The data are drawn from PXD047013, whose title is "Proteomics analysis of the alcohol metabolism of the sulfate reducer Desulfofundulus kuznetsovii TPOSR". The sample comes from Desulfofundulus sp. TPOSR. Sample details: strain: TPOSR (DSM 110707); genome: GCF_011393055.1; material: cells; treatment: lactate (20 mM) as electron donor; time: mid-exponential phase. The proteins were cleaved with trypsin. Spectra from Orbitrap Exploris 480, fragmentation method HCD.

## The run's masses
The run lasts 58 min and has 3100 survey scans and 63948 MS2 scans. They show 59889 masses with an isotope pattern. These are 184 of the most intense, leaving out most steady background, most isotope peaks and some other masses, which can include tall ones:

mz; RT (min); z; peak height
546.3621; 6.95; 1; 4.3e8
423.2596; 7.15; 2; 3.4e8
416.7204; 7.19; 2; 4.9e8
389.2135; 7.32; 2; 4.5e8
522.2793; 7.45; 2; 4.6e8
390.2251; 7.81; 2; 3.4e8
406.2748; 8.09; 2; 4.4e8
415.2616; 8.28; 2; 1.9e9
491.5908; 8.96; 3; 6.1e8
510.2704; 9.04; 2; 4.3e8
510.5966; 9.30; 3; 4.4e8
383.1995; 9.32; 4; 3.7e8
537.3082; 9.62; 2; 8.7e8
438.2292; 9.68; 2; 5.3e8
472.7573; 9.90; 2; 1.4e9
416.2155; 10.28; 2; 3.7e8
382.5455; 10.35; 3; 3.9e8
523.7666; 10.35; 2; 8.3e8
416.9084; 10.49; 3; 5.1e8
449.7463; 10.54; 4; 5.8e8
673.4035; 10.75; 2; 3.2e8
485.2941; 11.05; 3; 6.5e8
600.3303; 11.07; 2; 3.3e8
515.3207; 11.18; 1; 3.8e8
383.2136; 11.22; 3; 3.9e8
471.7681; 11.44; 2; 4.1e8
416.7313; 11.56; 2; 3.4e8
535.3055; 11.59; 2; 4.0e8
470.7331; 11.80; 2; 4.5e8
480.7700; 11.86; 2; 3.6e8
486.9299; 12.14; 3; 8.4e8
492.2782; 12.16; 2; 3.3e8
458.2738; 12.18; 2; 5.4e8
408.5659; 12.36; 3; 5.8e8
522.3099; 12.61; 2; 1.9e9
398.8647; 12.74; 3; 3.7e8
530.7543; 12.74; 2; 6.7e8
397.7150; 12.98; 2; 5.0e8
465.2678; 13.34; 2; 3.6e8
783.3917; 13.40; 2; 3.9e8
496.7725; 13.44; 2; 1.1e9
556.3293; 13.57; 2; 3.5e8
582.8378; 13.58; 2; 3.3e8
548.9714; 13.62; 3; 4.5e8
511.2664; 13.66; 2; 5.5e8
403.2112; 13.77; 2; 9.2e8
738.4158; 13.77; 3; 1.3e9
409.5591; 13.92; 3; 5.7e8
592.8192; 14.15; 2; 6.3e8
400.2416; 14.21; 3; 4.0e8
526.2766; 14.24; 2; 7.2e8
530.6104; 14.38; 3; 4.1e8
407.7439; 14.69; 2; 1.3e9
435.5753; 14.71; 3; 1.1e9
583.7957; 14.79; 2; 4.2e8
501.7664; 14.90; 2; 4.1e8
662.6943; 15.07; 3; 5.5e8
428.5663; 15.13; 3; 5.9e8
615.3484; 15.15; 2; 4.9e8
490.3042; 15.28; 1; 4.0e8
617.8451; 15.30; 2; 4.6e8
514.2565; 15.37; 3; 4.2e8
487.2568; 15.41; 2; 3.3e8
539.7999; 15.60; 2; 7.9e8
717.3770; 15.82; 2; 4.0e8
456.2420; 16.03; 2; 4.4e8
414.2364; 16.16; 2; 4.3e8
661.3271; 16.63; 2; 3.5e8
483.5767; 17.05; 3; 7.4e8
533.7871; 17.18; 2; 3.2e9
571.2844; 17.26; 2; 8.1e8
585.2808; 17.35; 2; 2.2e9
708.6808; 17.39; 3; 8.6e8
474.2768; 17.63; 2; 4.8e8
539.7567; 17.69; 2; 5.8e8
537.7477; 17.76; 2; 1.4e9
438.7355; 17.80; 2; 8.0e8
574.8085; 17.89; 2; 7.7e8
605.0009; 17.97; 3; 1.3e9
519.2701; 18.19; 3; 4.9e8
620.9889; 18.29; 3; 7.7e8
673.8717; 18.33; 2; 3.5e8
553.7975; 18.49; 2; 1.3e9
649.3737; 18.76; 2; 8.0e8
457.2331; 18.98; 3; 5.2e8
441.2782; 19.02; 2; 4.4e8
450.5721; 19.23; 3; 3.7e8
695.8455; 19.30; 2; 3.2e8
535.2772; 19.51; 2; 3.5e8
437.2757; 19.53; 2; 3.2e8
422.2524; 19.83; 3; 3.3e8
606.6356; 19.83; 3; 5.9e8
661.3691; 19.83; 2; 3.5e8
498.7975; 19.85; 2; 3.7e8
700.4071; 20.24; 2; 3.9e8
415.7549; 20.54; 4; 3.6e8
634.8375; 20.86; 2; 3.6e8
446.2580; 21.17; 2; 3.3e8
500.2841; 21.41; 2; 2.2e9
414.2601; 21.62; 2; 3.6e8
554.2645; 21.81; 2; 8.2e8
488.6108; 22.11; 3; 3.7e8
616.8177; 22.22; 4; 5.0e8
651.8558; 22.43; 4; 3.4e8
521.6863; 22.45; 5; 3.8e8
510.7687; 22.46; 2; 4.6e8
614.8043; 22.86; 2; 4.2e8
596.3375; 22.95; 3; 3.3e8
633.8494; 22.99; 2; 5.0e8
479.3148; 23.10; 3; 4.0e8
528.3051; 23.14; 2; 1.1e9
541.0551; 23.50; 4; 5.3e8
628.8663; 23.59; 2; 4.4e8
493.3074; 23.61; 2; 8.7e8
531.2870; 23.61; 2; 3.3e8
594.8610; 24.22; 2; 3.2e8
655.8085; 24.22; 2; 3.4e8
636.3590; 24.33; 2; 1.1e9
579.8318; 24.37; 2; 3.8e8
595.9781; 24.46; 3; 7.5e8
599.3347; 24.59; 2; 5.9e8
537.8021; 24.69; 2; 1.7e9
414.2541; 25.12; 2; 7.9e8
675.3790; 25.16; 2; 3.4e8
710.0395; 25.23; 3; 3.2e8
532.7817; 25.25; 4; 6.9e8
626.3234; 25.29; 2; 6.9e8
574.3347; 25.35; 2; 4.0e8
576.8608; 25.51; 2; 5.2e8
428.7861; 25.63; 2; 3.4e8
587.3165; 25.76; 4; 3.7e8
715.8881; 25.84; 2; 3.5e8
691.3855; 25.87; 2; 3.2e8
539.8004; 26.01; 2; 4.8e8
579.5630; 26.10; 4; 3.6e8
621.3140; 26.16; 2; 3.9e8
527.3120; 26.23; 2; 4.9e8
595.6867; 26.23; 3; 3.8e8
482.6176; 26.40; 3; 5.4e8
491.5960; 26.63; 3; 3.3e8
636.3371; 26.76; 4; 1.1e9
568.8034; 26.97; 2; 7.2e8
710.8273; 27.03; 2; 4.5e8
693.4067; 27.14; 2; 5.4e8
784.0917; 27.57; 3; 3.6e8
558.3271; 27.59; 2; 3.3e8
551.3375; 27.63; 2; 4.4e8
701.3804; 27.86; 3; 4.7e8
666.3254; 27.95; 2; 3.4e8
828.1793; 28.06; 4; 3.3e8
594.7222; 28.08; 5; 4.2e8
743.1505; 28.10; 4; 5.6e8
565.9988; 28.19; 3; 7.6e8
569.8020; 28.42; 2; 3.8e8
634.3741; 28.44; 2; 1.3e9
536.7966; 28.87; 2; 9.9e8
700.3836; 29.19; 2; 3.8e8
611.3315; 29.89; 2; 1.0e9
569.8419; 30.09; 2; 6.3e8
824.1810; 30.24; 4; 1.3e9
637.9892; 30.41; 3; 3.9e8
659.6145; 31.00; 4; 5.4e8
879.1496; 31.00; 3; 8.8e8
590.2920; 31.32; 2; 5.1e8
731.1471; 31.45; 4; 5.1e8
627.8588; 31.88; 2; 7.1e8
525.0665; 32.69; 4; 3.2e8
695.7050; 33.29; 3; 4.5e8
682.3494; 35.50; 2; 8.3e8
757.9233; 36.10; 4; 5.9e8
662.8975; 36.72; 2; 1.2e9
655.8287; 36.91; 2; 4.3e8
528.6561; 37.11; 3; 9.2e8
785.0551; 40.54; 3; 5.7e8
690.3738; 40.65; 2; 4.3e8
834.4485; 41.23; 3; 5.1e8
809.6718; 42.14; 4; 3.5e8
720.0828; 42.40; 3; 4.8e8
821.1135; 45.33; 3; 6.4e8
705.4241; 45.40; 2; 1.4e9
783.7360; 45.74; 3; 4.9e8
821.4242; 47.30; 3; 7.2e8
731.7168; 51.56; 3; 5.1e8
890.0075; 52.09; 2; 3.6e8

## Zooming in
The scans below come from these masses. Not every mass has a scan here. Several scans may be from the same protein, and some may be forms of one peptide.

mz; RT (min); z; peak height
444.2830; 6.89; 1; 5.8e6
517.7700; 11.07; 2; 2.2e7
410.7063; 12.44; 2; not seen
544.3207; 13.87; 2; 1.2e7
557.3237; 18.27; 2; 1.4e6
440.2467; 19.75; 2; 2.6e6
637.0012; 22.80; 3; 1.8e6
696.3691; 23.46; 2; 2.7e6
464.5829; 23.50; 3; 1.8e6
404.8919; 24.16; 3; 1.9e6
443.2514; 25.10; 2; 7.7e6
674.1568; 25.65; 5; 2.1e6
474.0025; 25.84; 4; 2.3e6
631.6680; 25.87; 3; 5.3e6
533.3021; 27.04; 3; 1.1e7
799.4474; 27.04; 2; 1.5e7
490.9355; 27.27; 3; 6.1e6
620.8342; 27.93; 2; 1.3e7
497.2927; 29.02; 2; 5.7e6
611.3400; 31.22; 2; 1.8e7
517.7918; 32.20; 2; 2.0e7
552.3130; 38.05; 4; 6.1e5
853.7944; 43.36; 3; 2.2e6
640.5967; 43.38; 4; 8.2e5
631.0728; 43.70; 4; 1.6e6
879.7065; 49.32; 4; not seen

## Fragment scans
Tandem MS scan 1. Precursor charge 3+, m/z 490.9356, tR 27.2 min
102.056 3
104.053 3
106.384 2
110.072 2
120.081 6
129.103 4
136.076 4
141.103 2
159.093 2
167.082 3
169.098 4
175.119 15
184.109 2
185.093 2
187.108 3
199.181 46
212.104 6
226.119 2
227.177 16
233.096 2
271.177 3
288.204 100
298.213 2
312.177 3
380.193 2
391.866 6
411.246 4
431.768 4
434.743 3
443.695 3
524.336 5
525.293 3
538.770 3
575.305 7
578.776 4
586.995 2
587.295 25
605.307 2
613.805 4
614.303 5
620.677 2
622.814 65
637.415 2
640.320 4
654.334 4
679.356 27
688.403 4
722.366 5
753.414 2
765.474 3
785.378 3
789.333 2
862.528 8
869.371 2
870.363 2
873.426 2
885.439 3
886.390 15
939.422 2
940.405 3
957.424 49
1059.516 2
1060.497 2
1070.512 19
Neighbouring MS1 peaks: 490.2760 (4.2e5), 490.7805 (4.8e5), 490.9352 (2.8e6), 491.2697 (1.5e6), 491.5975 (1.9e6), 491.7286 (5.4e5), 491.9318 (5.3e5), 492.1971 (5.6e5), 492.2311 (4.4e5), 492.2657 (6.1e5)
Rank 1: IIAPWREW[Oxidation]DIR, medium
Source protein: Argininosuccinate synthase (argG, A0A1M6J1U4, Desulfofundulus thermosubterraneus) (or a close relative), if the peptide is right
Matched peaks: 288.20 [y2]; 622.81 [y9^2+]; 199.18 [a2]; 679.36 [y10^2+]; 587.30 [y8^2+]; 227.18 [b2]; 886.39 [internal PWREW[Oxidation]D]; 175.12 [y1]; 391.87 [y8^3+]; 614.30 [y9-NH3^2+]; 613.81 [y9-H2O^2+]; 169.10 [internal AP]; 271.18 [y2-NH3]; 538.77 [y7^2+]; 102.06 [E immonium]; 605.31 [y4]; 159.09 [W immonium]; 298.21 [b3]; 141.10 [internal AP-CO]; 873.43 [y6-NH3]

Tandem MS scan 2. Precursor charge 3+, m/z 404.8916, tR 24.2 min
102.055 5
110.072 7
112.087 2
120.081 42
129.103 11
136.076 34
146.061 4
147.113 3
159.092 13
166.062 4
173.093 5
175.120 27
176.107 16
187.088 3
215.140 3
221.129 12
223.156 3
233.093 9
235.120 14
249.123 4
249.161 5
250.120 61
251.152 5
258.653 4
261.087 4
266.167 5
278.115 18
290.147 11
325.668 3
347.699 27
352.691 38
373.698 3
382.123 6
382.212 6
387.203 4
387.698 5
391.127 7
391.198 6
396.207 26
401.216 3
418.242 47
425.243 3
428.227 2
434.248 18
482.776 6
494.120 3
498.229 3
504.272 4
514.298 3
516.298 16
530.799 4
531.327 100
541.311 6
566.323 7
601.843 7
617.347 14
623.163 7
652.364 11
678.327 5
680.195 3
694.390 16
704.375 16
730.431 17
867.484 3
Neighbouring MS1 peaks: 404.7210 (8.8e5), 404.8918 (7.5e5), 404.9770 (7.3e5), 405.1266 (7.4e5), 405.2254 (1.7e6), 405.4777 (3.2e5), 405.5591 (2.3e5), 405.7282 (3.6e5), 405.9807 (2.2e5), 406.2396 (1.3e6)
Rank 1: FTPHLTPMIR, high
Source protein: N-acetyl-gamma-glutamyl-phosphate reductase (argC, A0A1M6J209, Desulfofundulus thermosubterraneus)
Matched peaks: 120.08 [F immonium]; 175.12 [y1]; 434.25 [y7^2+]; 730.43 [y6]; 516.30 [y4]; 617.35 [y5]; 221.13 [a2]; 110.07 [H immonium]; 482.78 [y8^2+]; 258.65 [y4^2+]; 249.12 [b2]; 425.24 [y7-H2O^2+]; 867.48 [y7]; 112.09 [R-NH3 immonium]

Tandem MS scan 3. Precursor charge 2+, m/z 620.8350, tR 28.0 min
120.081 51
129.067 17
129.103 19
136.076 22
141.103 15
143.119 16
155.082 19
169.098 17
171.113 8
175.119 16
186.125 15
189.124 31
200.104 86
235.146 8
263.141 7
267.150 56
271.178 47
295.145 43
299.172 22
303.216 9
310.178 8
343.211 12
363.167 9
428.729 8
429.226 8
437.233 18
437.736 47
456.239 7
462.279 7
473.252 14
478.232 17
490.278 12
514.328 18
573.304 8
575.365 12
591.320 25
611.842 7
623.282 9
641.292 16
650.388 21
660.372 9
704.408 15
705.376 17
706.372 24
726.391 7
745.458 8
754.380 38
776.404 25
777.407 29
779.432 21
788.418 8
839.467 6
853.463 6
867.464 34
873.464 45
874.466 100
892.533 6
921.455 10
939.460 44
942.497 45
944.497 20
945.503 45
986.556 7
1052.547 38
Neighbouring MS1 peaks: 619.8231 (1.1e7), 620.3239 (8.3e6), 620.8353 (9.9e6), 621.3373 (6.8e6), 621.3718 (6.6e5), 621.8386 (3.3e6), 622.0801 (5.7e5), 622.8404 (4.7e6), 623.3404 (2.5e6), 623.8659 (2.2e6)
Rank 1: AGAVYEGKYLLG, high
Source protein: Argininosuccinate synthase (argG, A0A1M6J1U4, Desulfofundulus thermosubterraneus)
Matched peaks: 200.10 [b3]; 271.18 [a4]; 942.50 [y8]; 939.46 [b9]; 1052.55 [b10]; 189.12 [y2]; 776.40 [b8]; 136.08 [Y immonium]; 299.17 [b4]; 650.39 [y6]; 779.43 [y7]; 478.23 [internal YEGK]; 129.07 [b2]; 921.46 [b9-H2O]; 171.11 [y2-H2O]

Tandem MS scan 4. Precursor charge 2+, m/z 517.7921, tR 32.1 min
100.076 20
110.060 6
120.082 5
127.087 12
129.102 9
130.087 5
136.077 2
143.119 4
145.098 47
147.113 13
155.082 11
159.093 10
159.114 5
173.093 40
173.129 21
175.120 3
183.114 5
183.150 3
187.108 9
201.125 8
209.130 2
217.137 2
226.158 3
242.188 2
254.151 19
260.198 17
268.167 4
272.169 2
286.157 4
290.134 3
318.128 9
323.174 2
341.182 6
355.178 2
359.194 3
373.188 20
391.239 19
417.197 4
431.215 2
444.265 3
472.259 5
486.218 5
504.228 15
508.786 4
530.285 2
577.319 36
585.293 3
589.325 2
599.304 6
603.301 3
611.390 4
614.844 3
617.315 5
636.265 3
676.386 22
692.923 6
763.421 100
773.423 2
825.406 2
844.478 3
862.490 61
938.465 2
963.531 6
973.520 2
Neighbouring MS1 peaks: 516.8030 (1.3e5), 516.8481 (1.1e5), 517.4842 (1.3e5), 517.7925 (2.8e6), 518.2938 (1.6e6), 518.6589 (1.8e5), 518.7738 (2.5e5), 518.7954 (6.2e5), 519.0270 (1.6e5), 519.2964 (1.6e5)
Rank 1: ATVSVWMLK, high
Source protein: Uncharacterized protein (SAMN02745219_02862, A0A1M6KF00, Desulfofundulus thermosubterraneus)
Matched peaks: 763.42 [y6]; 862.49 [y7]; 145.10 [a2]; 173.09 [b2]; 577.32 [y4]; 676.39 [y5]; 173.13 [internal TV-CO]; 373.19 [internal SVW]; 391.24 [y3]; 254.15 [b3-H2O]; 260.20 [y2]; 504.23 [internal SVWM]; 147.11 [y1]; 155.08 [b2-H2O]; 159.09 [W immonium]; 187.11 [internal VS]; 129.10 [y1-H2O]; 318.13 [internal WM]; 201.13 [internal TV]; 341.18 [b4-H2O]; 963.53 [y8]; 159.11 [internal VS-CO]; 130.09 [y1-NH3]; 183.11 [internal TV-H2O]; 472.26 [internal VSVW]; 417.20 [internal VWM]; 286.16 [internal VW]; 508.79 [p-H2O^2+]; 359.19 [b4]; 290.13 [internal WM-CO]; 844.48 [y7-H2O]; 431.22 [internal WML]; 242.19 [y2-H2O]; 355.18 [internal SVW-H2O]; 530.29 [internal VWML]

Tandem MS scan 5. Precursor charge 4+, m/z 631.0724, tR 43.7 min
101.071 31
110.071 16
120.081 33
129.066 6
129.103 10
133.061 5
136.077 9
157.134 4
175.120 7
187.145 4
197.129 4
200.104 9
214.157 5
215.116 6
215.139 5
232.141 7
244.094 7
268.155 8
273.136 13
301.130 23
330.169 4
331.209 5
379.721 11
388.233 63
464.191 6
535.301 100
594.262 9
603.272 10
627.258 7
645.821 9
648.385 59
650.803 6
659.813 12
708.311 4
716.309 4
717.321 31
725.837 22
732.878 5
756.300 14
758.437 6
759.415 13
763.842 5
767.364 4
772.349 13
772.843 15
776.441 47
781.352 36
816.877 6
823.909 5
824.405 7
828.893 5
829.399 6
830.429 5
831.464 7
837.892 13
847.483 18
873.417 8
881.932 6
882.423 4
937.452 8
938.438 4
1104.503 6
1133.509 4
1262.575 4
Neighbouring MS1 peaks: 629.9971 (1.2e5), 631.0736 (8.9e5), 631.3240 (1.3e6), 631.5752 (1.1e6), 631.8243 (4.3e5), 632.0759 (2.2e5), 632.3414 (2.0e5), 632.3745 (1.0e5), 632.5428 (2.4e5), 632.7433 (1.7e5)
Rank 1: HYYYEKGYTLDQLAQLFGVGR, high
Source protein: Uncharacterized protein (SAMN02745219_02862, A0A1M6KF00, Desulfofundulus thermosubterraneus)
Matched peaks: 535.30 [y5]; 388.23 [y4]; 648.39 [y6]; 776.44 [y7]; 781.35 [b12^2+]; 120.08 [F immonium]; 717.32 [b11^2+]; 101.07 [Q immonium]; 301.13 [b2]; 847.48 [y8]; 110.07 [H immonium]; 772.84 [b12-NH3^2+]; 756.30 [b5]; 837.89 [b13^2+]; 273.14 [a2]; 772.35 [b12-H2O^2+]; 759.42 [y7-NH3]; 659.81 [b10^2+]; 603.27 [b9^2+]; 136.08 [Y immonium]; 200.10 [internal AQ]; 594.26 [b9-H2O^2+]; 873.42 [b14^2+]; 937.45 [b15^2+]; 268.16 [y5^2+]; 232.14 [y2]; 244.09 [internal DQ]; 627.26 [b4]; 175.12 [y1]; 829.40 [b13-H2O^2+ isotope]; 650.80 [b10-H2O^2+]; 464.19 [b3]; 215.12 [y2-NH3]; 331.21 [y3]; 828.89 [b13-H2O^2+]; 215.14 [internal TL]; 187.15 [internal TL-CO]; 197.13 [internal TL-H2O]; 708.31 [b11-H2O^2+]; 330.17 [internal TLD]

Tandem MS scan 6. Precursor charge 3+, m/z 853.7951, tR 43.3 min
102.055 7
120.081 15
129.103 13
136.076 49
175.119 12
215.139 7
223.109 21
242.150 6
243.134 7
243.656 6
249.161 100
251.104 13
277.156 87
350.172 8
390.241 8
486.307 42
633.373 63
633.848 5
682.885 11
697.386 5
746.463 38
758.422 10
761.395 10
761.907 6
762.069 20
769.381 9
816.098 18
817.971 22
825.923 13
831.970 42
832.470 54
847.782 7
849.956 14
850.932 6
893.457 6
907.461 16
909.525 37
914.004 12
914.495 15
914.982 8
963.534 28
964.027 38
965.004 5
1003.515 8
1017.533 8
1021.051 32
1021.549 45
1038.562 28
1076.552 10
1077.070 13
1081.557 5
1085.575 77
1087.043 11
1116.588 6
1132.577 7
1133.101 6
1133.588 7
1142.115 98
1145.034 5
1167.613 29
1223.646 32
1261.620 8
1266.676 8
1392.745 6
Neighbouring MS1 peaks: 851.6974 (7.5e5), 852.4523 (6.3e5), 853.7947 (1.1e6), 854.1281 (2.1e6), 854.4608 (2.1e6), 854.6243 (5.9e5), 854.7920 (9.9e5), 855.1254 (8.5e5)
Rank 1: IYIEDVKREFVEEYIFPTLR, high
Source protein: Argininosuccinate synthase (argG, A0A1M6J1U4, Desulfofundulus thermosubterraneus)
Matched peaks: 249.16 [a2]; 1142.12 [y18^2+]; 277.16 [b2]; 1085.58 [y17^2+]; 633.37 [y5]; 136.08 [Y immonium]; 1021.55 [y8-NH3]; 486.31 [y4]; 964.03 [y15^2+ isotope]; 746.46 [y6]; 909.53 [y7]; 1223.65 [y19^2+]; 1021.05 [y16^2+]; 1167.61 [y9]; 963.53 [y15^2+]; 1038.56 [y8]; 816.10 [y19^3+]; 907.46 [b14^2+]; 120.08 [F immonium]; 849.96 [y13^2+]; 1077.07 [b17-H2O^2+]; 825.92 [b13^2+]; 175.12 [y1]; 914.00 [y14^2+]; 1076.55 [y17-H2O^2+]; 761.40 [b12^2+]; 390.24 [b3]; 1266.68 [y10]; 847.78 [p-H2O^3+]; 1133.59 [y18-NH3^2+]; 215.14 [internal TL]; 102.06 [E immonium]; 243.13 [internal IE]; 1133.10 [y18-H2O^2+]; 1392.75 [b11]; 243.66 [y4^2+]; 633.85 [y10^2+]

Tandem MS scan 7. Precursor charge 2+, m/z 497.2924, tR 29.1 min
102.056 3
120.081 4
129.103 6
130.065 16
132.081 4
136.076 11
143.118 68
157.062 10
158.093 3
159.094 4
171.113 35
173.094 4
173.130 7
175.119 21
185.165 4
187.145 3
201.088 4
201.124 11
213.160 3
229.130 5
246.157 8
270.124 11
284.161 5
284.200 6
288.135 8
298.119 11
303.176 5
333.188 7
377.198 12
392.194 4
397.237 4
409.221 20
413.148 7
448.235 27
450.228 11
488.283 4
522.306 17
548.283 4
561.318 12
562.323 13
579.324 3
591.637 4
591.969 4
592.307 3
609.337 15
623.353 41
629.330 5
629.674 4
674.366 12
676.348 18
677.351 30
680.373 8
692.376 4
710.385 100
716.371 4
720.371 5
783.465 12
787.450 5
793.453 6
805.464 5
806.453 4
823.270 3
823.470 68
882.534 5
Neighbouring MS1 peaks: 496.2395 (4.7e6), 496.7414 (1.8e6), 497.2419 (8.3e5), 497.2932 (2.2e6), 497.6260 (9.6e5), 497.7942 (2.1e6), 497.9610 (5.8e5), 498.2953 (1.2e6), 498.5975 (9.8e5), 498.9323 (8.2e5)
Rank 1: GILSTIYAR, high
Source protein: N-acetyl-gamma-glutamyl-phosphate reductase (argC, A0A1M6J209, Desulfofundulus thermosubterraneus)
Matched peaks: 710.39 [y6]; 823.47 [y7]; 143.12 [a2]; 623.35 [y5]; 171.11 [b2]; 175.12 [y1]; 409.22 [y3]; 522.31 [y4]; 136.08 [Y immonium]; 201.12 [internal LS]; 246.16 [y2]; 173.13 [internal LS-CO]; 284.20 [b3]; 805.46 [y7-H2O]; 229.13 [y2-NH3]; 303.18 [y5-H2O^2+]; 392.19 [y3-NH3]; 692.38 [y6-H2O]; 488.28 [p-H2O^2+]; 158.09 [y1-NH3]
Likely also present: EWDLAMAR (2+, m/z 496.24): 377.20 [y3]; 448.24 [y4]; 561.32 [y5]; 676.35 [y6]

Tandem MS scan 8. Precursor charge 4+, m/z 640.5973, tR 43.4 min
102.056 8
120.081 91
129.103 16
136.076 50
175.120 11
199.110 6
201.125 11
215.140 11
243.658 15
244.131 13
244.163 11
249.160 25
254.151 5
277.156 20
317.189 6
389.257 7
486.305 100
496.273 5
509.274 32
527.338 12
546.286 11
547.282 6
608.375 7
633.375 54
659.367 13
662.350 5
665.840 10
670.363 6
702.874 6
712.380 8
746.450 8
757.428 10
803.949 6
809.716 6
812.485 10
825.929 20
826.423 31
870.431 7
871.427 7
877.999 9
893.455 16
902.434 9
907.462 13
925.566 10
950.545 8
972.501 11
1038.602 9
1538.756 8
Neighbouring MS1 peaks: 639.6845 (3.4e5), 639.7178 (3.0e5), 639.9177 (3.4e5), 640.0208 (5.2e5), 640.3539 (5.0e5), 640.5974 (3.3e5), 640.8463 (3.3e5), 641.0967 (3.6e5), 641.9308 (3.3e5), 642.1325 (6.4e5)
The same neutral mass as scan 6, in a different charge state and at about the same time. Shared peaks include scan 6's b2, b13^2+, b14^2+, y1, y4, y4^2+, y5 and y6.
Rank 1: IYIEDVKREFVEEYIFPTLR, fairly high
Source protein: Argininosuccinate synthase (argG, A0A1M6J1U4, Desulfofundulus thermosubterraneus)
Matched peaks: 486.31 [y4]; 120.08 [F immonium]; 633.38 [y5]; 136.08 [Y immonium]; 826.42 [b13^2+ isotope]; 249.16 [a2]; 825.93 [b13^2+]; 277.16 [b2]; 243.66 [y4^2+]; 907.46 [b14^2+]; 215.14 [internal TL]; 175.12 [y1]; 102.06 [E immonium]; 746.45 [y6]; 389.26 [y3]; 199.11 [internal PT]; 317.19 [y5^2+]

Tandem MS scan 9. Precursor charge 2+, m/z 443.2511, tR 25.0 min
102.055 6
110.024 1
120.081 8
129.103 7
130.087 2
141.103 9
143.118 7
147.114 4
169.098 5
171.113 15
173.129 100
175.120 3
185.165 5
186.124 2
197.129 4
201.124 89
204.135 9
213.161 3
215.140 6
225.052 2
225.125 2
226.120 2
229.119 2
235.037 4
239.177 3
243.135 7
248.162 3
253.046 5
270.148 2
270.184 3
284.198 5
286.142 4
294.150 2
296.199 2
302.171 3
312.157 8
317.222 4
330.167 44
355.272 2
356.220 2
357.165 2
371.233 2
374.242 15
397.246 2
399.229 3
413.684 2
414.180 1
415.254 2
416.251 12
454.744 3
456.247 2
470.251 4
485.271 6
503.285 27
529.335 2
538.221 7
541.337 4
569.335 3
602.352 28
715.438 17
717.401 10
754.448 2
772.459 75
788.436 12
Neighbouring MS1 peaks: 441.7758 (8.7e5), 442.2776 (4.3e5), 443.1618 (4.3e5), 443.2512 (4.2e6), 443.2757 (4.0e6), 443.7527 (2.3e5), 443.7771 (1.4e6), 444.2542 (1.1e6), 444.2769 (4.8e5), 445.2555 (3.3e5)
Rank 1: PAGMLPATK, fairly high
Source protein: N-acetyl-gamma-glutamyl-phosphate reductase (argC, A0A1M6J209, Desulfofundulus thermosubterraneus)
Matched peaks: 416.25 [y4]; 788.44 [y8]; 717.40 [y7]; 141.10 [a2]; 129.10 [y1-H2O]; 169.10 [b2]; 147.11 [y1]; 470.25 [b5]; 399.23 [y4-NH3]; 302.17 [y3-NH3]; 248.16 [y2]; 226.12 [b3]; 357.17 [b4]; 529.34 [y5]; 130.09 [y1-NH3]

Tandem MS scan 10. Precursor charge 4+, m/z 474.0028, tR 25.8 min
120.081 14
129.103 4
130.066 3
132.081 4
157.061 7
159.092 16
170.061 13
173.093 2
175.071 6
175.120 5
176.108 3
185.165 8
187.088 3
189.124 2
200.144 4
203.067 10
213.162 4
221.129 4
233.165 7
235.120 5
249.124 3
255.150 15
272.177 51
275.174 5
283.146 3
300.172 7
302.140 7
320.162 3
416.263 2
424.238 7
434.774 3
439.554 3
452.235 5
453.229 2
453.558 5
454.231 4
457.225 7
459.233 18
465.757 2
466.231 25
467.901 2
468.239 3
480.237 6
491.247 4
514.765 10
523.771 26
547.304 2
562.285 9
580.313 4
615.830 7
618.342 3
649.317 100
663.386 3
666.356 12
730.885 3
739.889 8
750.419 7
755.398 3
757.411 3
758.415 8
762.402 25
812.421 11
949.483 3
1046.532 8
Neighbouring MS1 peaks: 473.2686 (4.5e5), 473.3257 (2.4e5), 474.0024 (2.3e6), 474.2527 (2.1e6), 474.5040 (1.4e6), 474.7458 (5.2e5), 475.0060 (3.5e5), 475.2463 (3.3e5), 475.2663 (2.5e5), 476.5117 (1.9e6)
Rank 1: SDVIFTALPHGHAMAVAR, high
Source protein: N-acetyl-gamma-glutamyl-phosphate reductase (argC, A0A1M6J209, Desulfofundulus thermosubterraneus)
Matched peaks: 523.77 [y10^2+]; 120.08 [F immonium]; 666.36 [y13^2+]; 812.42 [y8]; 203.07 [b2]; 562.29 [b5]; 1046.53 [y10]; 739.89 [y14^2+]; 615.83 [y12^2+]; 175.07 [a2]; 175.12 [y1]; 580.31 [y11^2+]; 755.40 [y7]; 618.34 [y6]; 949.48 [y9]; 730.89 [y14-H2O^2+]; 320.16 [internal FTA]; 416.26 [y4]; 547.30 [y5]

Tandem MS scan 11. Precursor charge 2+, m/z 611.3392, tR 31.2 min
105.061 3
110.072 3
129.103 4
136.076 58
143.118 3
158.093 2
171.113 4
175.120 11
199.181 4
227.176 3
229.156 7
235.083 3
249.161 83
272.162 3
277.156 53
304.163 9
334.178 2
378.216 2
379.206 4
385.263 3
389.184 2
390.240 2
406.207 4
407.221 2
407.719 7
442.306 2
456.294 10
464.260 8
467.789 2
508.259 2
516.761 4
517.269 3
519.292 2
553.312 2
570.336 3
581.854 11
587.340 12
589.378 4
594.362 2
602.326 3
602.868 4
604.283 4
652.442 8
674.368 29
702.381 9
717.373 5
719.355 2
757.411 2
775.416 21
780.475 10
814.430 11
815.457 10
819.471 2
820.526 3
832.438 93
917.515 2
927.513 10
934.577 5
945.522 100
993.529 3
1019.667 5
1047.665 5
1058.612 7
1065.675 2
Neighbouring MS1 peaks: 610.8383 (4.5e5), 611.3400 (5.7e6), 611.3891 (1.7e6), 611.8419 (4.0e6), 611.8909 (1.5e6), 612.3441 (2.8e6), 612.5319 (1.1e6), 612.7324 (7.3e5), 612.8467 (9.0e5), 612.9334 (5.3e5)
Rank 1: YLLGTSMARPL, high
Source protein: Argininosuccinate synthase (argG, A0A1M6J1U4, Desulfofundulus thermosubterraneus)
Matched peaks: 945.52 [y9]; 832.44 [y8]; 249.16 [a2]; 136.08 [Y immonium]; 277.16 [b2]; 674.37 [y6]; 775.42 [y7]; 587.34 [y5]; 814.43 [y8-H2O]; 927.51 [y9-H2O]; 456.29 [y4]; 464.26 [y9-H2O^2+]; 407.72 [y8-H2O^2+]; 1058.61 [y10]; 229.16 [y2]; 199.18 [internal LL-CO]; 171.11 [internal LG]; 379.21 [y7-H2O^2+]; 227.18 [internal LL]; 272.16 [internal LGT]; 993.53 [b9]; 143.12 [internal LG-CO]; 390.24 [b3]; 757.41 [y7-H2O]

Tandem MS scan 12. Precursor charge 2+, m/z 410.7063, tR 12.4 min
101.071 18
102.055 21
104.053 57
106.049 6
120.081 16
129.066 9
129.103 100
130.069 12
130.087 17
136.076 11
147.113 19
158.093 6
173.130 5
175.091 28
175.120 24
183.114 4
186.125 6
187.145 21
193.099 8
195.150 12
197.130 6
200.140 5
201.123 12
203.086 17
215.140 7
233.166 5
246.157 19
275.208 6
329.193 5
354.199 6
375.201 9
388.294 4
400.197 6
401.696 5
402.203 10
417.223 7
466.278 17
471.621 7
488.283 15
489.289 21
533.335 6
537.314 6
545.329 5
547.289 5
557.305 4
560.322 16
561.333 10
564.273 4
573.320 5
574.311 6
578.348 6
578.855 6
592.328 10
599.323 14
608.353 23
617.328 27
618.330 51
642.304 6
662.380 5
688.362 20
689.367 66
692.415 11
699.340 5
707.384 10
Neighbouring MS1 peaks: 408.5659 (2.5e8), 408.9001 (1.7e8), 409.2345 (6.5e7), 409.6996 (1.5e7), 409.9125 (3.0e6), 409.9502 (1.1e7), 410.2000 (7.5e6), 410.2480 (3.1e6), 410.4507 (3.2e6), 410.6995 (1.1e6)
Rank 1: MAEIEAR via the M+1 peak, fairly high
Source protein: Uncharacterized protein (SAMN02745219_02862, A0A1M6KF00, Desulfofundulus thermosubterraneus)
Matched peaks: 689.37 [y6 isotope]; 104.05 [M immonium]; 618.33 [y5 isotope]; 175.09 [a2]; 617.33 [y5]; 175.12 [y1]; 102.06 [E immonium]; 688.36 [y6]; 246.16 [y2]; 203.09 [b2]; 488.28 [y4]; 599.32 [y5-H2O]; 375.20 [y3]; 158.09 [y1-NH3]; 401.70 [p-NH3^2+]

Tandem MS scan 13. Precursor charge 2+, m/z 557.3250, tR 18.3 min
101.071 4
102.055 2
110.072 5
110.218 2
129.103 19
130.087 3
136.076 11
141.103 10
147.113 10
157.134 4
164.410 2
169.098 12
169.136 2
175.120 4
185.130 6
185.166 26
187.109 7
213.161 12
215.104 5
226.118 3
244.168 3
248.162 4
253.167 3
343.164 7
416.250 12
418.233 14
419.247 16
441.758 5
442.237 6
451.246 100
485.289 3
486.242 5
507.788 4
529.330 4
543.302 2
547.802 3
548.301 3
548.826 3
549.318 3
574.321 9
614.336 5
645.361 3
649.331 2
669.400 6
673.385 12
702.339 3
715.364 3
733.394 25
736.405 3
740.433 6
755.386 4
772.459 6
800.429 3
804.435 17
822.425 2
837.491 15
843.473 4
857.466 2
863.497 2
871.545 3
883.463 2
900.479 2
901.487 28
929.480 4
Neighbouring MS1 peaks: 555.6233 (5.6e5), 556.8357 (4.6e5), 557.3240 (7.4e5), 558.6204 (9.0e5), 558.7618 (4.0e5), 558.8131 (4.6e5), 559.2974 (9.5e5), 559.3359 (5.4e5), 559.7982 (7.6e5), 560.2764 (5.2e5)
Compared with scan 9, the neutral mass is about 228.15 Da heavier. The peaks in common include scan 9's y1, y2 and y4.
Rank 1: VLPAGM[Oxidation]LPATK, high
Source protein: N-acetyl-gamma-glutamyl-phosphate reductase (argC, A0A1M6J209, Desulfofundulus thermosubterraneus)
Matched peaks: 451.25 [y9^2+]; 901.49 [y9]; 185.17 [a2]; 733.39 [y7]; 129.10 [y1-H2O]; 804.44 [y8]; 419.25 [y9-CH4SO^2+]; 837.49 [y9-CH4SO]; 213.16 [b2]; 416.25 [y4]; 169.10 [internal PA]; 147.11 [y1]; 141.10 [internal PA-CO]; 740.43 [y8-CH4SO]; 669.40 [y7-CH4SO]; 442.24 [y9-H2O^2+]; 486.24 [internal PAGM[Oxidation]L]; 507.79 [y10^2+]; 248.16 [y2]; 130.09 [y1-NH3]; 226.12 [internal PAG]
Likely also present: DVQVVGVPSSK (2+, m/z 557.81): 215.10 [b2]; 343.16 [b3]; 418.23 [y4]; 574.32 [y6]; 772.46 [y8]

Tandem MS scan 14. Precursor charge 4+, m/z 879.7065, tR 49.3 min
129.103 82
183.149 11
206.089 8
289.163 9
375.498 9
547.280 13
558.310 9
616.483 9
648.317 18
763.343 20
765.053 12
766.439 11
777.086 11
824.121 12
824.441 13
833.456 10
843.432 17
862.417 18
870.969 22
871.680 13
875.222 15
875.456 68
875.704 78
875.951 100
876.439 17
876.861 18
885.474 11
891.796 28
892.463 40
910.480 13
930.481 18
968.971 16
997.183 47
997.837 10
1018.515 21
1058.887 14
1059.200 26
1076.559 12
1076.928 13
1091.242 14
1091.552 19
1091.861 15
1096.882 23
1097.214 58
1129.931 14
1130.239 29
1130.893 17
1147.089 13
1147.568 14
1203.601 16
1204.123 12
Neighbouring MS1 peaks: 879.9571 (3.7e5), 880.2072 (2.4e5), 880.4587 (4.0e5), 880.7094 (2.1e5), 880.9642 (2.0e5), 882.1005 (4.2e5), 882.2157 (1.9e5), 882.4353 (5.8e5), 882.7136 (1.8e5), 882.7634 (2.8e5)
Rank 1: KVNGESLDPVALVEKLNALGGANGIGVVDMVENR and a calcium ion in place of two protons (+37.947 Da), position not fixed by the fragments, low
Source protein: Argininosuccinate synthase (argG, A0A1M6J1U4, Desulfofundulus thermosubterraneus), if the peptide is right
Matched peaks: 875.95 [p-NH3^4+ 2nd isotope]; 875.70 [p-NH3^4+ isotope]; 875.46 [p-NH3^4+]; 1097.21 [y32^3+ isotope]; 891.80 [y26^3+]; 1096.88 [y32^3+]; 1018.52 [y9]; 763.34 [y6]; 648.32 [y5]; 862.42 [y7]; 843.43 [b8]; 1203.60 [y23^2+]; 875.22 [p-H2O^4+]; 1058.89 [y31^3+]; 1129.93 [y33^3+]; 1147.09 [y22^2+]; 547.28 [b11-NH3^2+]; 1076.56 [b32^3+]; 765.05 [y22^3+]; 885.47 [b27^3+]; 833.46 [b25^3+]; 289.16 [y2]

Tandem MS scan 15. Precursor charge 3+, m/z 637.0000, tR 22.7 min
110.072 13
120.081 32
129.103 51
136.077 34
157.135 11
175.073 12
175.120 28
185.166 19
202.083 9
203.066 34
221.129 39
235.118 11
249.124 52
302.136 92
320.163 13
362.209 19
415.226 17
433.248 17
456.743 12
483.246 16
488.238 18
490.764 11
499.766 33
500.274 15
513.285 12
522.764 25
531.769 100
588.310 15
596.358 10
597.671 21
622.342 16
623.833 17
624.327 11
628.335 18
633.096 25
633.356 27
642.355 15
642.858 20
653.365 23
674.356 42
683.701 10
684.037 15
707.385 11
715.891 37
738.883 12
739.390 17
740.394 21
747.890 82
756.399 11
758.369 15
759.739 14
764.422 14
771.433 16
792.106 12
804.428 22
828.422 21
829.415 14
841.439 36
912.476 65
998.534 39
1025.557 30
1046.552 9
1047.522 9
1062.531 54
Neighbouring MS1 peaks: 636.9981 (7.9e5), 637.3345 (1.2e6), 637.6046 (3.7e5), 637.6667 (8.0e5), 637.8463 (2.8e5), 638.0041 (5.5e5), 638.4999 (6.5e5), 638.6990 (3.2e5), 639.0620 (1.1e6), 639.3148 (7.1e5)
Compared with scan 10, the neutral mass is about 16.00 Da heavier. Recurring here: scan 10's b2 and y1. Shifted by that mass, divided by the ion's charge: scan 10's y8 to 828.42, y10 to 1062.53, y10^2+ to 531.77, y11^2+ to 588.31, y12^2+ to 623.83.
Rank 1: SDVIFTALPHGHAM[Oxidation]AVAR, high
Source protein: N-acetyl-gamma-glutamyl-phosphate reductase (argC, A0A1M6J209, Desulfofundulus thermosubterraneus)
Matched peaks: 531.77 [y10^2+]; 302.14 [b3]; 747.89 [y14^2+]; 1062.53 [y10]; 674.36 [y13^2+]; 998.53 [y10-CH4SO]; 715.89 [y14-CH4SO^2+]; 203.07 [b2]; 120.08 [F immonium]; 175.12 [y1]; 804.43 [y15^2+]; 828.42 [y8]; 642.86 [y13-CH4SO^2+ isotope]; 362.21 [internal IFT]; 739.39 [y14-NH3^2+]; 433.25 [internal IFTA]; 623.83 [y12^2+]; 415.23 [b4]; 483.25 [y9^2+]; 642.36 [y13-CH4SO^2+]; 588.31 [y11^2+]; 764.42 [y8-CH4SO]; 320.16 [internal FTA]; 110.07 [H immonium]; 175.07 [a2]; 738.88 [y14-H2O^2+]

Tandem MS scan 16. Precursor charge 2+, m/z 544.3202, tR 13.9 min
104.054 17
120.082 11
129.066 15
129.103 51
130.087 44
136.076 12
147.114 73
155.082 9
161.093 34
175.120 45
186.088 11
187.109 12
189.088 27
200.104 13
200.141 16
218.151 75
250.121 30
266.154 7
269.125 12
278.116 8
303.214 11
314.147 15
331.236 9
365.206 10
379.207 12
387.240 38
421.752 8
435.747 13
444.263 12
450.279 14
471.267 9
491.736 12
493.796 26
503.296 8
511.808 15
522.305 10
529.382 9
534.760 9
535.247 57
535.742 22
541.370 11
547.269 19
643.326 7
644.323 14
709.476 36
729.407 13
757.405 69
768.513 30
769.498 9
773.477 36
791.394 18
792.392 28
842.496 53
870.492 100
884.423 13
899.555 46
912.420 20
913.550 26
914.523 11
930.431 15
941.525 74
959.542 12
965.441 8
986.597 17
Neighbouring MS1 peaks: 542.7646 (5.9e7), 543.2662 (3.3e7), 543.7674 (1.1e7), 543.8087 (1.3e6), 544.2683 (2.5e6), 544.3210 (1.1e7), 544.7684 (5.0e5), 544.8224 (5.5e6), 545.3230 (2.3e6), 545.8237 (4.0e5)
Rank 1: TSMARPLIAK, high
Source protein: Argininosuccinate synthase (argG, A0A1M6J1U4, Desulfofundulus thermosubterraneus)
Matched peaks: 870.49 [b8]; 218.15 [y2]; 941.53 [b9]; 147.11 [y1]; 757.41 [b7]; 842.50 [a8]; 129.10 [y1-H2O]; 899.56 [y8]; 130.09 [y1-NH3]; 161.09 [a2]; 768.51 [y7]; 189.09 [b2]; 493.80 [y9^2+]; 547.27 [b5]; 986.60 [y9]; 104.05 [M immonium]; 200.14 [y2-H2O]; 314.15 [b6-NH3^2+]; 644.32 [b6]; 450.28 [y8^2+]; 729.41 [a7]; 435.75 [b8^2+]; 379.21 [b7^2+]; 541.37 [y5]; 331.24 [y3]; 471.27 [b9^2+]

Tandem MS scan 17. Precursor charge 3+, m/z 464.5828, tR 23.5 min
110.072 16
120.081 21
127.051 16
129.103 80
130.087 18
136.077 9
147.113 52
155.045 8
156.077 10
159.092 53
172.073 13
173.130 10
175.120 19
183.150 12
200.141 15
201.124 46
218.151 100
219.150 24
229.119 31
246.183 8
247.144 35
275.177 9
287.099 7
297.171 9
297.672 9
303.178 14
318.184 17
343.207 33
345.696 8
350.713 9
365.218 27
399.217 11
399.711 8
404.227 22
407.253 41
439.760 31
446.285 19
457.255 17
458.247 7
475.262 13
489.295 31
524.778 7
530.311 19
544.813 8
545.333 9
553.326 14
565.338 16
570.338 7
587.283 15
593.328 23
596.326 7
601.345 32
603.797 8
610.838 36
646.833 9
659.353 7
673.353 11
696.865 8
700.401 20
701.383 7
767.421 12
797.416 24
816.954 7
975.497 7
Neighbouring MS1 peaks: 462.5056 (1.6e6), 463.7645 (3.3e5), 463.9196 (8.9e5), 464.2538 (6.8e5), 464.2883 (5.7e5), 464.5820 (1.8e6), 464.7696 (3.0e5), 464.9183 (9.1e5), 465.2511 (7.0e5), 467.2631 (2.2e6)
Rank 1: GNDQVRFELSVK, high
Source protein: Argininosuccinate synthase (argG, A0A1M6J1U4, Desulfofundulus thermosubterraneus)
Matched peaks: 129.10 [y1-H2O]; 147.11 [y1]; 610.84 [y10^2+]; 489.30 [y8^2+]; 439.76 [y7^2+]; 120.08 [F immonium]; 130.09 [y1-NH3]; 553.33 [y9^2+]; 172.07 [b2]; 246.18 [y2]; 544.81 [y9-NH3^2+]; 155.05 [b2-NH3]; 287.10 [b3]; 659.35 [y11-NH3^2+]

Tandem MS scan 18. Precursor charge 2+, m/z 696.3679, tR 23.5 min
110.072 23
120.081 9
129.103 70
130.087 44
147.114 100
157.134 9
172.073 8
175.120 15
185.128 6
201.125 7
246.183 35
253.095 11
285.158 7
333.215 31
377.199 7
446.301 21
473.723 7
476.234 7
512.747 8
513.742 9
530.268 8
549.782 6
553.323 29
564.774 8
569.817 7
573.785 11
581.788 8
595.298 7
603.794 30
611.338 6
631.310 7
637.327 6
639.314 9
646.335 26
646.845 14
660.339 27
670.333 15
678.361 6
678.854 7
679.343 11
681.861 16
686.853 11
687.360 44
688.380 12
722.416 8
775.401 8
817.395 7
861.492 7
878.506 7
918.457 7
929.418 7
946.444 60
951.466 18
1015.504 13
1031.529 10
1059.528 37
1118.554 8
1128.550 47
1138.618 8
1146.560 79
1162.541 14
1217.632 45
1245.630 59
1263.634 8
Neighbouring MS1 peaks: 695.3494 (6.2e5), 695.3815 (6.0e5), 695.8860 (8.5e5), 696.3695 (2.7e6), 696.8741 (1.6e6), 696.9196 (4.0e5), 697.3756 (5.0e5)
The same neutral mass as scan 17, in a different charge state and at about the same time. Recurring here: scan 17's b2, y1, y2 and y9^2+.
Rank 1: GNDQVRFELSVK, high
Source protein: Argininosuccinate synthase (argG, A0A1M6J1U4, Desulfofundulus thermosubterraneus)
Matched peaks: 147.11 [y1]; 1146.56 [b10]; 129.10 [y1-H2O]; 946.44 [b8]; 1245.63 [b11]; 1128.55 [b10-H2O]; 1217.63 [a11]; 687.36 [p-H2O^2+]; 130.09 [y1-NH3]; 1059.53 [b9]; 246.18 [y2]; 333.22 [y3]; 553.32 [y9^2+]; 446.30 [y4]; 670.33 [b6]; 573.79 [b10^2+]; 1031.53 [a9]; 120.08 [F immonium]; 564.77 [b10-H2O^2+]; 530.27 [b9^2+]; 172.07 [b2]; 722.42 [y6]; 473.72 [b8^2+]; 817.40 [b7]; 201.13 [internal LS]; 929.42 [b8-NH3]; 861.49 [y7-NH3]; 878.51 [y7]

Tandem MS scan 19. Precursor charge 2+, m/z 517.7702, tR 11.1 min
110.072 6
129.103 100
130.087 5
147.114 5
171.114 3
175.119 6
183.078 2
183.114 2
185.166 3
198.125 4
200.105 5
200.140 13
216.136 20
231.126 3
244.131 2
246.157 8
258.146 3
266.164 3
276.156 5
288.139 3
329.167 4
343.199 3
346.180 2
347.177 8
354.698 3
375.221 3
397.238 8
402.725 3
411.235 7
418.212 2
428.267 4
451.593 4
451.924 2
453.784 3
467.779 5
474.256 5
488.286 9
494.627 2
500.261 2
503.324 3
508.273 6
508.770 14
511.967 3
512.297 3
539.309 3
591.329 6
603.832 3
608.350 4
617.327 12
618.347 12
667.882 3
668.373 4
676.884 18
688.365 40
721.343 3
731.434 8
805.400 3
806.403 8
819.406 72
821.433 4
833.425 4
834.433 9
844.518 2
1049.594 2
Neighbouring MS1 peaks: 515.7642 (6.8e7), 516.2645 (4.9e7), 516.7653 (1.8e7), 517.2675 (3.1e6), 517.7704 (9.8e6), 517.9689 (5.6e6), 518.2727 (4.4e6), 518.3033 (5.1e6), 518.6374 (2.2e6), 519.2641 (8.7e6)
Rank 1: SKMAEIEAR, high
Source protein: Uncharacterized protein (SAMN02745219_02862, A0A1M6KF00, Desulfofundulus thermosubterraneus)
Matched peaks: 819.41 [y7]; 688.37 [y6]; 216.14 [b2]; 508.77 [p-H2O^2+]; 617.33 [y5]; 488.29 [y4]; 246.16 [y2]; 347.18 [b3]; 175.12 [y1]; 474.26 [y8^2+]; 329.17 [b3-H2O]; 198.13 [b2-H2O]; 418.21 [b4]
Likely also present: AKHKENLLDKVEK (3+, m/z 517.97): 147.11 [y1]; 200.14 [b2]; 276.16 [y2]; 503.32 [y4]; 618.35 [y5]; 731.43 [y6]; 844.52 [y7]

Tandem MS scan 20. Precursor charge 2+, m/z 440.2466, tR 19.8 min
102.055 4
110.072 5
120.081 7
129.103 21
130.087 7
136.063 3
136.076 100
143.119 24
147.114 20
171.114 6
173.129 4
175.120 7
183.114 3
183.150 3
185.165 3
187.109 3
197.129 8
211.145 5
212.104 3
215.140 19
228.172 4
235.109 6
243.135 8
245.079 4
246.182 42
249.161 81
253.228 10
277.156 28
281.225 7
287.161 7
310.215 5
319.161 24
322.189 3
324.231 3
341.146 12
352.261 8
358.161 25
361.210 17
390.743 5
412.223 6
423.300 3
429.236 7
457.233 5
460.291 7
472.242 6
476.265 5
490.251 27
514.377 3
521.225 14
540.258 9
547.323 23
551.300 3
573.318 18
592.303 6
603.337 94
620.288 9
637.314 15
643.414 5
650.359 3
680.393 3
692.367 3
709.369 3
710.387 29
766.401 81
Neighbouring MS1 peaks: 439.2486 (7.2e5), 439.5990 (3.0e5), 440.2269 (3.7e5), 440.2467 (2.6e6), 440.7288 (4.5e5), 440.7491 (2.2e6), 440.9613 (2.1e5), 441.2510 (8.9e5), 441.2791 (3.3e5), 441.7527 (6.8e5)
Rank 1: IYIEDVK, fairly high
Source protein: Argininosuccinate synthase (argG, A0A1M6J1U4, Desulfofundulus thermosubterraneus)
Matched peaks: 136.08 [Y immonium]; 603.34 [y5]; 766.40 [y6]; 249.16 [a2]; 246.18 [y2]; 277.16 [b2]; 490.25 [y4]; 358.16 [internal IED]; 129.10 [y1-H2O]; 147.11 [y1]; 215.14 [internal IE-CO]; 361.21 [y3]; 521.23 [internal YIED]; 243.14 [internal IE]; 130.09 [y1-NH3]; 472.24 [y4-H2O]; 457.23 [internal IEDV]; 102.06 [E immonium]; 228.17 [y2-H2O]; 245.08 [internal ED]

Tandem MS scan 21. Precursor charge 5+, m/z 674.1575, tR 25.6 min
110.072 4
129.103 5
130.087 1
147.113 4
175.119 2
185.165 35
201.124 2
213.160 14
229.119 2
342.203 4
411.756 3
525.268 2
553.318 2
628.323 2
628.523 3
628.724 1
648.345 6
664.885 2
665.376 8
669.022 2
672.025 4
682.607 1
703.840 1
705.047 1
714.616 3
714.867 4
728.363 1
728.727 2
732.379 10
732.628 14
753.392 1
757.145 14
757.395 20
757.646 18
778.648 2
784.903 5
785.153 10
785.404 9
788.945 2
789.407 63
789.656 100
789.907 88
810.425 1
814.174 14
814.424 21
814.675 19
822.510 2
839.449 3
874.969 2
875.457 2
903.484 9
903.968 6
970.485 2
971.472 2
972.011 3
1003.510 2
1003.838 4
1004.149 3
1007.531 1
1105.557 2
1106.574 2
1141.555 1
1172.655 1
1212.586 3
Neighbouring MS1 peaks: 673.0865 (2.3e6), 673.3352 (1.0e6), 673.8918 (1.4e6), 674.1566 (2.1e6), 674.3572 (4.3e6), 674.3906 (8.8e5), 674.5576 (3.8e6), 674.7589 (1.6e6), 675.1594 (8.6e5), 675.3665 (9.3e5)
Rank 1: LVEVAEREGAEAVAHGATGKGNDQVRFELSVK, fairly high
Source protein: Argininosuccinate synthase (argG, A0A1M6J1U4, Desulfofundulus thermosubterraneus)
Matched peaks: 185.17 [a2]; 814.42 [y24^3+]; 213.16 [b2]; 903.48 [y17^2+]; 648.35 [y18^3+]; 129.10 [y1-H2O]; 147.11 [y1]; 672.03 [y19^3+]; 342.20 [b3]; 110.07 [H immonium]; 972.01 [y18^2+]; 839.45 [y15^2+]; 553.32 [y9^2+]; 874.97 [y16^2+]; 728.73 [y21^3+]; 1007.53 [y19^2+]; 705.05 [y20^3+]; 130.09 [y1-NH3]

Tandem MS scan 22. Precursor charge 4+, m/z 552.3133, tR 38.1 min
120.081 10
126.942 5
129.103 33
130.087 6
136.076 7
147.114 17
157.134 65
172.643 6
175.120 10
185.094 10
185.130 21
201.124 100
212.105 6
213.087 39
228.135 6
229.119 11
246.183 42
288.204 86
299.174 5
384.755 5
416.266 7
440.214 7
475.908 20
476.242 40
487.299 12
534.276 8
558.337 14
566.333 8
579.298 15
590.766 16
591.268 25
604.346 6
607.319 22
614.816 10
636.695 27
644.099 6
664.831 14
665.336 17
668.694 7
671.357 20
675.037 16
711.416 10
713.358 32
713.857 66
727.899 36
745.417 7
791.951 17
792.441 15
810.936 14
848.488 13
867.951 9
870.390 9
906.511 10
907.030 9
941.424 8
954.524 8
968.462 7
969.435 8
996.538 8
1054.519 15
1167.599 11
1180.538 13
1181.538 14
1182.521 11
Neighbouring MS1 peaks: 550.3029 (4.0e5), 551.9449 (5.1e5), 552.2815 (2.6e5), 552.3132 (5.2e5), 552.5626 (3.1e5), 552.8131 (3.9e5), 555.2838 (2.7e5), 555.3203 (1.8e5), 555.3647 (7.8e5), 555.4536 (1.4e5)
Rank 1: ALNPDLKIIAPWREWDIR, high
Source protein: Argininosuccinate synthase (argG, A0A1M6J1U4, Desulfofundulus thermosubterraneus) (or a close relative)
Matched peaks: 288.20 [y2]; 157.13 [a2]; 727.90 [y11^2+]; 636.70 [y15^3+]; 607.32 [b6-NH3]; 185.13 [b2]; 671.36 [y10^2+]; 791.95 [y12^2+]; 579.30 [y8^2+]; 848.49 [y13^2+]; 175.12 [y1]; 614.82 [y9^2+]; 870.39 [internal PWREWD]; 954.52 [y15^2+]; 440.21 [internal LNPD]; 604.35 [y14^3+]; 299.17 [b3]

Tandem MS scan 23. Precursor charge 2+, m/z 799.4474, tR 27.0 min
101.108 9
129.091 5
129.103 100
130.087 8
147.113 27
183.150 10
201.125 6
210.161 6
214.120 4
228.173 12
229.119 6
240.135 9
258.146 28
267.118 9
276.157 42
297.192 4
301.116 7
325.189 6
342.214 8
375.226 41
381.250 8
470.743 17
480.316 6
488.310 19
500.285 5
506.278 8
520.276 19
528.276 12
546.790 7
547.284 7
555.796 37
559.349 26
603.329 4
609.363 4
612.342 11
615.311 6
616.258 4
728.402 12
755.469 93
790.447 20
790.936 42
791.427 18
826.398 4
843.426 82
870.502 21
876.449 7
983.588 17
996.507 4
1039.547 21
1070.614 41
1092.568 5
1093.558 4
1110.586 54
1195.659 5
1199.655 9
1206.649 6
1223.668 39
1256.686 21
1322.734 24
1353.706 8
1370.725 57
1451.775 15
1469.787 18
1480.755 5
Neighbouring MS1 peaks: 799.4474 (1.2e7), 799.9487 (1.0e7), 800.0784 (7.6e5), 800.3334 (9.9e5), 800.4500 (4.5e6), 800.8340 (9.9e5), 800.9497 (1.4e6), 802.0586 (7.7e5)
Rank 1: KVNGESLDPVALVEK, high
Source protein: Argininosuccinate synthase (argG, A0A1M6J1U4, Desulfofundulus thermosubterraneus)
Matched peaks: 129.10 [y1-H2O]; 755.47 [y7]; 843.43 [b8]; 1370.73 [y13]; 1110.59 [b11]; 790.94 [p-NH3^2+]; 276.16 [y2]; 1070.61 [y10]; 375.23 [y3]; 1223.67 [b12]; 555.80 [b11^2+]; 258.15 [y2-H2O]; 147.11 [y1]; 559.35 [y5]; 1322.73 [b13]; 1256.69 [y12]; 870.50 [y8]; 1039.55 [b10]; 790.45 [p-H2O^2+]; 520.28 [b10^2+]; 488.31 [y4]; 1469.79 [y14]; 983.59 [y9]; 470.74 [b9^2+]; 1451.78 [b14]; 228.17 [b2]; 528.28 [b5]; 728.40 [b7]; 612.34 [b12^2+]; 101.11 [a1]; 1199.66 [y11]; 130.09 [y1-NH3]; 381.25 [internal PVAL]; 1353.71 [y13-NH3]; 342.21 [b3]; 301.12 [internal NGE]; 547.28 [b11-NH3^2+]; 546.79 [b11-H2O^2+]; 615.31 [b6]; 1206.65 [b12-NH3]; 325.19 [b3-NH3]; 210.16 [b2-H2O]; 229.12 [internal LD]; 201.13 [internal SL]; 500.29 [a5]; 1092.57 [b11-H2O]; 1093.56 [b11-NH3]; 826.40 [b8-NH3]; 603.33 [b12-H2O^2+]; 214.12 [internal VN]; 609.36 [internal PVALVE]

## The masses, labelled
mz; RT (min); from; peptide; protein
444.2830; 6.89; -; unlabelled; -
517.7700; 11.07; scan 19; SKMAEIEAR; Uncharacterized protein (A0A1M6KF00)
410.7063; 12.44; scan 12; MAEIEAR via the M+1 peak; Uncharacterized protein (A0A1M6KF00)
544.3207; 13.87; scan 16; TSMARPLIAK; argG
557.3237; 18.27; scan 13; VLPAGM[Oxidation]LPATK; argC
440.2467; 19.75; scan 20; IYIEDVK; argG
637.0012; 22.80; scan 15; SDVIFTALPHGHAM[Oxidation]AVAR; argC
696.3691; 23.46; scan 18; GNDQVRFELSVK; argG
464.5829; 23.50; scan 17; GNDQVRFELSVK; argG
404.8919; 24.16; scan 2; FTPHLTPMIR; argC
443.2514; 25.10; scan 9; PAGMLPATK; argC
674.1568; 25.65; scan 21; LVEVAEREGAEAVAHGATGKGNDQVRFELSVK; argG
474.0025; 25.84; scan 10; SDVIFTALPHGHAMAVAR; argC
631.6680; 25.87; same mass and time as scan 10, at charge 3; SDVIFTALPHGHAMAVAR; argC
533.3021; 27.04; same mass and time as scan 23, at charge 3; KVNGESLDPVALVEK; argG
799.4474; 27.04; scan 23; KVNGESLDPVALVEK; argG
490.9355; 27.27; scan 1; IIAPWREW[Oxidation]DIR (uncertain); argG (or a close relative), if the peptide is right
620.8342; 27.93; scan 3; AGAVYEGKYLLG; argG
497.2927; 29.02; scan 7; GILSTIYAR; argC
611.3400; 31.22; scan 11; YLLGTSMARPL; argG
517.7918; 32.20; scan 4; ATVSVWMLK; Uncharacterized protein (A0A1M6KF00)
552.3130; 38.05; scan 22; ALNPDLKIIAPWREWDIR; argG (or a close relative)
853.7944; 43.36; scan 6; IYIEDVKREFVEEYIFPTLR; argG
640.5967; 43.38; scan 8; IYIEDVKREFVEEYIFPTLR; argG
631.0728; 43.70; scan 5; HYYYEKGYTLDQLAQLFGVGR; Uncharacterized protein (A0A1M6KF00)
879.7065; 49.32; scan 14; KVNGESLDPVALVEKLNALGGANGIGVVDMVENR, carrying a calcium ion in place of two protons (+37.947 Da) at an undetermined site (only a guess); argG, if the peptide is right

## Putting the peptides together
- Scans 2, 7, 9, 10, 13 and 15: 5 peptides of N-acetyl-gamma-glutamyl-phosphate reductase (argC, A0A1M6J209, Desulfofundulus thermosubterraneus). These scans cover residues 75-92, 237-255 and 281-291 of its 352 residues.
- Scans 3, 6, 8, 11, 16, 17, 18, 20, 21, 22 and 23: 9 peptides of Argininosuccinate synthase (argG, A0A1M6J1U4, Desulfofundulus thermosubterraneus). These scans cover residues 57-98, 100-149 and 228-242 of its 403 residues. 1 of the peptides could also come from a close relative. Scans 1 and 14 may belong here too.
- Scans 4, 5, 12 and 19: 4 peptides of Uncharacterized protein (SAMN02745219_02862, A0A1M6KF00, Desulfofundulus thermosubterraneus). These scans cover residues 6-14 and 25-54 of its 85 residues.